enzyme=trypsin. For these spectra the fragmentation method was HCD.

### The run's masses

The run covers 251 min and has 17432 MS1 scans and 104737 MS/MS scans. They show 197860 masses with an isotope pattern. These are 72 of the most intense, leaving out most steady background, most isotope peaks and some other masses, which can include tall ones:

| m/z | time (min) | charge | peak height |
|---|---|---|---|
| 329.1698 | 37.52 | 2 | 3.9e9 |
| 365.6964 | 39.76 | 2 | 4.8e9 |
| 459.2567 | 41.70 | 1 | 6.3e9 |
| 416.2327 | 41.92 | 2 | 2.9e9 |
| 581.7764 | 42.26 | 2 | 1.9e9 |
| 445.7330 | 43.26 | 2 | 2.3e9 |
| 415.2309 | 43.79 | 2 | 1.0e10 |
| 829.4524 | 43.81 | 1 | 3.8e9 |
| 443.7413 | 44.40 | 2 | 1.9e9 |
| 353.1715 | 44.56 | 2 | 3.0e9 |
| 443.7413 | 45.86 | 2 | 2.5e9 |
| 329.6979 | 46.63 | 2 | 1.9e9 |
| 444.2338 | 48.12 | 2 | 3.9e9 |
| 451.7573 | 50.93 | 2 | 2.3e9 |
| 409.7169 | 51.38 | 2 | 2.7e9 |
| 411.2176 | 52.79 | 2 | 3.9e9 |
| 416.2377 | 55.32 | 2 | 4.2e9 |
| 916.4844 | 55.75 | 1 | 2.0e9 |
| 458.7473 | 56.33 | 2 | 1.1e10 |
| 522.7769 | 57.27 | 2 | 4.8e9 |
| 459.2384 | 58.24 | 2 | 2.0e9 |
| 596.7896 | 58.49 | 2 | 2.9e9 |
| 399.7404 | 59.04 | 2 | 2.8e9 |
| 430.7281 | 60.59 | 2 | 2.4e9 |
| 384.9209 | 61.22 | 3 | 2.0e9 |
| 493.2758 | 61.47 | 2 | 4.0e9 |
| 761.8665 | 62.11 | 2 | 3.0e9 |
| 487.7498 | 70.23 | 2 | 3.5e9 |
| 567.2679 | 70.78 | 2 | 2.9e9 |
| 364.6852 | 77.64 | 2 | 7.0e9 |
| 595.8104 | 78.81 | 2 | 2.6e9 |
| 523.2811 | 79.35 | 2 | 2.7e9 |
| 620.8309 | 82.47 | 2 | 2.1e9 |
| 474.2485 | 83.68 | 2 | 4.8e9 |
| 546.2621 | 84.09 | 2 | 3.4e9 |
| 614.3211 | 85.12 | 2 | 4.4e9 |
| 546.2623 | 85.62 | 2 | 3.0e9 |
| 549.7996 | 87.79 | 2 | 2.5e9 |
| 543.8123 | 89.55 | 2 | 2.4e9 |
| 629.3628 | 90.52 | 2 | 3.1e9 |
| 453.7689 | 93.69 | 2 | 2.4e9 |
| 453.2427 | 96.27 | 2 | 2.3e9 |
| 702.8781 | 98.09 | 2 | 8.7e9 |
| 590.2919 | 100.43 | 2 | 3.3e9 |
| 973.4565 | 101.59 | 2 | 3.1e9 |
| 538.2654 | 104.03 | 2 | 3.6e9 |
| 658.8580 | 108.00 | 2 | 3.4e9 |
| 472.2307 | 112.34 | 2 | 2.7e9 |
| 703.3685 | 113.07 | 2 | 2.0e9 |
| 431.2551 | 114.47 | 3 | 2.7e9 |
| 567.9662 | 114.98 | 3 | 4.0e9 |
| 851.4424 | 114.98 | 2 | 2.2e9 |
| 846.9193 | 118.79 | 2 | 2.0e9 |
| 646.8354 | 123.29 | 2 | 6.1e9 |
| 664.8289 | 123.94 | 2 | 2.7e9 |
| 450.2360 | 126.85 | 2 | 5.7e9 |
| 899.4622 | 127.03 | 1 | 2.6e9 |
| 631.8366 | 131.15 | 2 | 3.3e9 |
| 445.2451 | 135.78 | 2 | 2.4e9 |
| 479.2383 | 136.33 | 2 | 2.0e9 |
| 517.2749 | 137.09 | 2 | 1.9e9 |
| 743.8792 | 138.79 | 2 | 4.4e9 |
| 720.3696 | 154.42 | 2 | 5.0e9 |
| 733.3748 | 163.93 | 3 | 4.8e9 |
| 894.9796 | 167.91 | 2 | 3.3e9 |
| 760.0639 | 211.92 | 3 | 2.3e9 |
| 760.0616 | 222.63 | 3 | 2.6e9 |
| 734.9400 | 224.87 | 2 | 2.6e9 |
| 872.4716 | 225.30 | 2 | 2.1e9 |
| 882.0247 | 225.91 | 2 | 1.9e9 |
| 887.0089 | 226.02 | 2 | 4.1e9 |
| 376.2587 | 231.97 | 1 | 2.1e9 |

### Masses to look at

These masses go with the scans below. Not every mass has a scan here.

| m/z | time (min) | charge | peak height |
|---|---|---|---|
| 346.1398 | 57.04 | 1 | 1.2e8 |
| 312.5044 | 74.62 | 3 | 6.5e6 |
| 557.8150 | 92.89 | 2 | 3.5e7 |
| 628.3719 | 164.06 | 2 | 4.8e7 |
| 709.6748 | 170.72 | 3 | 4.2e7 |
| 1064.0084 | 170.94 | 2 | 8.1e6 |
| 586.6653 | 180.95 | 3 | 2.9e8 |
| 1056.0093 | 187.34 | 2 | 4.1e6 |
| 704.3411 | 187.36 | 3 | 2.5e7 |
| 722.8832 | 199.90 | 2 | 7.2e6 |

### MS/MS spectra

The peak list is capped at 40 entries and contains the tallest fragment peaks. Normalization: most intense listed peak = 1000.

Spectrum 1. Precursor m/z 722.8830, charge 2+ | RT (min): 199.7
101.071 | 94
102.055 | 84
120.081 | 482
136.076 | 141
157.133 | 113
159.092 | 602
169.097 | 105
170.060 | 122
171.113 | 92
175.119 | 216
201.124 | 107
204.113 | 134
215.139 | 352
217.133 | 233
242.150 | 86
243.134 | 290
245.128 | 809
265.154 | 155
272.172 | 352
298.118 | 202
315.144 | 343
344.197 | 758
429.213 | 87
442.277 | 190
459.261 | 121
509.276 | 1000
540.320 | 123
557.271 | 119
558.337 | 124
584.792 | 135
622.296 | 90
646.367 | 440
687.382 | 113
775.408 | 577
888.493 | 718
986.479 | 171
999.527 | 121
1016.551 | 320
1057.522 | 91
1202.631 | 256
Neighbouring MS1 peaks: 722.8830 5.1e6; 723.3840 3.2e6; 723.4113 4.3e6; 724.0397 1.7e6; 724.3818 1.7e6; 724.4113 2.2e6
Sequence: IEWQLEGFGLPR - 0.99
Fragment assignments: 101.071 -> immonium Q; 102.055 -> immonium E; 120.081 -> immonium F; 159.092 -> immonium W; 171.113 -> GL internal; 175.119 -> y1; 215.139 -> a2; 242.150 -> QL internal; 243.134 -> b2; 272.172 -> y2; 315.144 -> WQ internal; 429.213 -> b3; 442.277 -> y4; 557.271 -> b4; 646.367 -> y6; 775.408 -> y7; 888.493 -> y8; 999.527 -> y9-NH3; 1016.551 -> y9; 1202.631 -> y10

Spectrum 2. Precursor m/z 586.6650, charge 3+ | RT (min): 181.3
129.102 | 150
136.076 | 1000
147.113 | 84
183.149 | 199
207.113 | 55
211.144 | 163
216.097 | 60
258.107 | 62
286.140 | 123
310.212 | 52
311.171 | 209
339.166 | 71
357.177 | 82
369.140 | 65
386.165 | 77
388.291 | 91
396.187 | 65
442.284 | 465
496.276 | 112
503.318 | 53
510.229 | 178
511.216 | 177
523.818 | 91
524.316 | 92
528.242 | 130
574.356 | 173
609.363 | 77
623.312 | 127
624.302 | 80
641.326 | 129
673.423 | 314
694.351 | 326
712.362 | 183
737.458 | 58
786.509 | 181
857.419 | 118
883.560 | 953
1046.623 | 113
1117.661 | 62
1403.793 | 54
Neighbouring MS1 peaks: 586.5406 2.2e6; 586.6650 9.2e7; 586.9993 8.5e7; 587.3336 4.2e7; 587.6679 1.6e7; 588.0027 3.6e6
Sequence: not identified

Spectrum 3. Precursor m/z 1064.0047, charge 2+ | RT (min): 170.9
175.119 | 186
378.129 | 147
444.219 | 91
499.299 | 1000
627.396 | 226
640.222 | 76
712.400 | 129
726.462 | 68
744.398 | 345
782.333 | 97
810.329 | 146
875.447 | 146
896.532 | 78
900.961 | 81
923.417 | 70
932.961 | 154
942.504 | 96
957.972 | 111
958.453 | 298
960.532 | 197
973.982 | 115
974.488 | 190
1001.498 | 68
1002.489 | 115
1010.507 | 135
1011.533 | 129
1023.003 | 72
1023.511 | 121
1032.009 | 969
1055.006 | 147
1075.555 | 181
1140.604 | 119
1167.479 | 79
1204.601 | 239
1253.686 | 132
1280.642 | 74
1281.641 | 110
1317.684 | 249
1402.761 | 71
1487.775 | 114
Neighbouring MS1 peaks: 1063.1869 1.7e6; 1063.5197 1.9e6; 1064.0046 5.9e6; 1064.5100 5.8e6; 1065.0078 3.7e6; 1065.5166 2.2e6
Sequence: FDDFDGLLDDSM(ox)IKPVQR - 0.90
Fragment assignments: 175.119 -> y1; 378.129 -> b3; 499.299 -> y4; 627.396 -> y5; 640.222 -> b5; 712.400 -> y13-CH4SO(2+); 744.398 -> y13(2+); 782.333 -> a7; 810.329 -> b7; 875.447 -> y15(2+); 900.961 -> y16-CH4SO(2+); 923.417 -> b8; 932.961 -> y16(2+); 1032.009 -> precursor-CH4SO(2+); 1055.006 -> precursor-H2O(2+); 1140.604 -> y10-CH4SO; 1204.601 -> y10; 1253.686 -> y11-CH4SO; 1317.684 -> y11; 1487.775 -> y13

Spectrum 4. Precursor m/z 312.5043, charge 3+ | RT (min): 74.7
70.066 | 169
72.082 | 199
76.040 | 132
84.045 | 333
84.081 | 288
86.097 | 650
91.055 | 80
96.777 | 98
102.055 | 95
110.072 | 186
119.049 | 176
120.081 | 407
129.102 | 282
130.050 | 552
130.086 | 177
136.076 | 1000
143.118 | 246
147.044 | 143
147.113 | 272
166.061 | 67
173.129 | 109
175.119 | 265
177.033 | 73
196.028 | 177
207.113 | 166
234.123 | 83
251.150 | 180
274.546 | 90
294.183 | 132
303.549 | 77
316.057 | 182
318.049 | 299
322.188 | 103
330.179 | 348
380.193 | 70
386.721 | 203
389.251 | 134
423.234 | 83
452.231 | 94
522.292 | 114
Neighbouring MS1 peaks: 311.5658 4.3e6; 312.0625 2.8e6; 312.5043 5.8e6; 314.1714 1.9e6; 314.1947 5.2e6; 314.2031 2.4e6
Sequence: YLHEVFK - 0.99
Fragment assignments: 72.082 -> immonium V; 84.045 -> immonium E-H2O; 84.081 -> immonium K-NH3; 86.097 -> immonium L/I; 102.055 -> immonium E; 110.072 -> immonium H; 120.081 -> immonium F; 129.102 -> y1-H2O; 130.086 -> y1-NH3; 136.076 -> immonium Y; 147.113 -> y1; 251.150 -> LH internal; 294.183 -> y2; 330.179 -> y5(2+); 380.193 -> LHE internal; 386.721 -> y6(2+); 522.292 -> y4

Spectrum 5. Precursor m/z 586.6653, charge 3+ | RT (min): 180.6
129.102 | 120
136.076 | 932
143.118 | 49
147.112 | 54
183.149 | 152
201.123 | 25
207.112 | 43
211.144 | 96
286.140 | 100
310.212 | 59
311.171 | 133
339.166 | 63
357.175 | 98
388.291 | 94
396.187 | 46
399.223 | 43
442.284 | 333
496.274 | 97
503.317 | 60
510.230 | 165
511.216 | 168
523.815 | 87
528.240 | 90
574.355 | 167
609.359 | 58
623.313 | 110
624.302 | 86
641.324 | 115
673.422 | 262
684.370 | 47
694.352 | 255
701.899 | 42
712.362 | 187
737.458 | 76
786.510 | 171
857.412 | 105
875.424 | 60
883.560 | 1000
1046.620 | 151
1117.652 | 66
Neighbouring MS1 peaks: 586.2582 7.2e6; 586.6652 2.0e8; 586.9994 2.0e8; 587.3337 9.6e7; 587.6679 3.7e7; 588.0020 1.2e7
Sequence: no peptide assigned

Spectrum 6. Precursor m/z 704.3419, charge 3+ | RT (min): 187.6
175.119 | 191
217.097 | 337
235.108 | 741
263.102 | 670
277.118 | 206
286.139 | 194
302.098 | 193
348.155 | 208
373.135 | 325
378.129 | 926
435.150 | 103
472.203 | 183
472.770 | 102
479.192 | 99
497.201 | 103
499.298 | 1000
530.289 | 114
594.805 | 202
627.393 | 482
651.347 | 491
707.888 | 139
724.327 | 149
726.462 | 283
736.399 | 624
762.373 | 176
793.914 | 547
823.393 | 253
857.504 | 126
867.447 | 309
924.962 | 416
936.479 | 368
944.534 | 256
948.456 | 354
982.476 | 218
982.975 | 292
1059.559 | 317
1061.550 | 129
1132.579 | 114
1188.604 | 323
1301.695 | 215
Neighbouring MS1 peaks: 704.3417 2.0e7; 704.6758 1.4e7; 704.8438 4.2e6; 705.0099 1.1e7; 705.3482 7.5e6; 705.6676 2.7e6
Compared with scan 3, this peptide measures about 15.99 Da lighter. Recurring here: scan 3's b3, y1, y4 and y5. Shifted by that mass, divided by the ion's charge: that scan's y10 to 1188.604, y11 to 1301.695, y13(2+) to 736.399, y15(2+) to 867.447, y16(2+) to 924.962.
Sequence: FDDFDGLLDDSMIKPVQR - 0.99
Fragment assignments: 175.119 -> y1; 235.108 -> a2; 263.102 -> b2; 286.139 -> DGL internal; 378.129 -> b3; 435.150 -> DFDG internal; 499.298 -> y4; 594.805 -> y10(2+); 627.393 -> y5; 651.347 -> y11(2+); 707.888 -> y12(2+); 736.399 -> y13(2+); 793.914 -> y14(2+); 867.447 -> y15(2+); 924.962 -> y16(2+); 982.476 -> y17(2+); 982.975 -> y17(2+) iso1; 1188.604 -> y10; 1301.695 -> y11

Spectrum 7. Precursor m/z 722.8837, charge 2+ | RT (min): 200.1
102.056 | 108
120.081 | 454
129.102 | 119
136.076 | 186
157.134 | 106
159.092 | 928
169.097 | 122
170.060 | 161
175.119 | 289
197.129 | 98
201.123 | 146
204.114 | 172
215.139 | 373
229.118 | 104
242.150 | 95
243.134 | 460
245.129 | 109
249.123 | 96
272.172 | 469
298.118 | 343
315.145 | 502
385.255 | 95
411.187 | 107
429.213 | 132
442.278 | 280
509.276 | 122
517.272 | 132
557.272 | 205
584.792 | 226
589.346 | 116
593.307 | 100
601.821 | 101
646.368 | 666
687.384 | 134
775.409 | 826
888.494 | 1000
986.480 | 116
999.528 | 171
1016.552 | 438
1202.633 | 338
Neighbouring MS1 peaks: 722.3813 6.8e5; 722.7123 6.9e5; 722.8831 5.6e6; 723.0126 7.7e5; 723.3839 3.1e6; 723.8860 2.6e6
The same precursor as scan 1 and at about the same time. The peaks in common include that scan's y1, y2, y4, y6, y7, y8, y9 and y10.
Sequence: IEWQLEGFGLPR - 0.99
Fragment assignments: 102.056 -> immonium E; 120.081 -> immonium F; 159.092 -> immonium W; 175.119 -> y1; 215.139 -> a2; 242.150 -> QL internal; 243.134 -> b2; 272.172 -> y2; 315.145 -> WQ internal; 385.255 -> y3; 429.213 -> b3; 442.278 -> y4; 557.272 -> b4; 589.346 -> y5; 593.307 -> y10-NH3(2+); 601.821 -> y10(2+); 646.368 -> y6; 775.409 -> y7; 888.494 -> y8; 999.528 -> y9-NH3; 1016.552 -> y9; 1202.633 -> y10

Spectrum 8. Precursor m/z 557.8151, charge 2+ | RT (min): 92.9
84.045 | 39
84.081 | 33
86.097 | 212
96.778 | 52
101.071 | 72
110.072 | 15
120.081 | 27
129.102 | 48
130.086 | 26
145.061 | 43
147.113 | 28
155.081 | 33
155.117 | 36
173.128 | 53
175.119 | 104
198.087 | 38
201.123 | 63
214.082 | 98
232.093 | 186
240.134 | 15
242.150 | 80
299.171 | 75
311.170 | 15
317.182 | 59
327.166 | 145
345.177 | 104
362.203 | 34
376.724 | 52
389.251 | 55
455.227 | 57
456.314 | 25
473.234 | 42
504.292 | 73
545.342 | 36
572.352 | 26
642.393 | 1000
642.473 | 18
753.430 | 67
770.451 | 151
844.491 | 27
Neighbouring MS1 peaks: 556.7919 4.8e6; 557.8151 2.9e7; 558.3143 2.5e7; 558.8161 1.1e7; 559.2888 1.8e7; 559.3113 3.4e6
Sequence: SGSLQPGVTLR - 0.99
Fragment assignments: 84.045 -> immonium Q-NH3; 86.097 -> immonium L/I; 101.071 -> immonium Q; 145.061 -> b2; 155.081 -> PG internal; 173.128 -> SL-CO internal; 175.119 -> y1; 201.123 -> SL internal; 214.082 -> b3-H2O; 232.093 -> b3; 242.150 -> LQ internal; 317.182 -> a4; 327.166 -> b4-H2O; 345.177 -> b4; 376.724 -> y7-H2O(2+); 389.251 -> y3; 455.227 -> b5-H2O; 473.234 -> b5; 545.342 -> y5; 642.393 -> y6; 753.430 -> y7-NH3; 770.451 -> y7

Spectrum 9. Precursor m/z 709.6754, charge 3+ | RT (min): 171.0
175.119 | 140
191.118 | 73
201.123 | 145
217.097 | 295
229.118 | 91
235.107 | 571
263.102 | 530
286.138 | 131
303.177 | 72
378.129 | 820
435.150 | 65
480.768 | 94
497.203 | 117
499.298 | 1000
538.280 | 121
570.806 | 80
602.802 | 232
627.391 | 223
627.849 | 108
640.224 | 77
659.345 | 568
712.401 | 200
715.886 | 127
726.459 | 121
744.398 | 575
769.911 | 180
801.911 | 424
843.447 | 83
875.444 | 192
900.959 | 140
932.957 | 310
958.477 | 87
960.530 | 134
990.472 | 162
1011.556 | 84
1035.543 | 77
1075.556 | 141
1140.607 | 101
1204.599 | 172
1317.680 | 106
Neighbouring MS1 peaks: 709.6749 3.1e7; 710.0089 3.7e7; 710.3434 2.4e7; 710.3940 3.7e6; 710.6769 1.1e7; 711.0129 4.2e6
The same neutral mass as scan 3, in a different charge state and at about the same time. Recurring here: that scan's y1, y4, y5, y10, y11, y13(2+), y15(2+) and y16(2+).
Sequence: FDDFDGLLDDSM(ox)IKPVQR - 0.99
Fragment assignments: 175.119 -> y1; 201.123 -> LD-CO internal; 229.118 -> LD internal; 235.107 -> a2; 263.102 -> b2; 286.138 -> DGL internal; 303.177 -> y2; 378.129 -> b3; 435.150 -> DFDG internal; 499.298 -> y4; 570.806 -> y10-CH4SO(2+); 602.802 -> y10(2+); 627.391 -> y5; 640.224 -> b5; 659.345 -> y11(2+); 712.401 -> y13-CH4SO(2+); 715.886 -> y12(2+); 744.398 -> y13(2+); 769.911 -> y14-CH4SO(2+); 801.911 -> y14(2+); 843.447 -> y15-CH4SO(2+); 875.444 -> y15(2+); 900.959 -> y16-CH4SO(2+); 932.957 -> y16(2+); 958.477 -> y17-CH4SO(2+); 990.472 -> y17(2+); 1140.607 -> y10-CH4SO; 1204.599 -> y10; 1317.680 -> y11

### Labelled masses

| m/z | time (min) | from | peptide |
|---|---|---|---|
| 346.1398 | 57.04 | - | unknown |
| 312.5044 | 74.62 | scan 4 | YLHEVFK |
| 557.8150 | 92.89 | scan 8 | SGSLQPGVTLR |
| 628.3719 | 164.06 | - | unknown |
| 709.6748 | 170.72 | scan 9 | FDDFDGLLDDSM(ox)IKPVQR |
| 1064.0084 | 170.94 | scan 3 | FDDFDGLLDDSM(ox)IKPVQR |
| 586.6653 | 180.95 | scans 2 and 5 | unknown |
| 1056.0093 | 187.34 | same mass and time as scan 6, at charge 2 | FDDFDGLLDDSMIKPVQR |
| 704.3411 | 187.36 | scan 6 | FDDFDGLLDDSMIKPVQR |
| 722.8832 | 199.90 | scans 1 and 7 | IEWQLEGFGLPR |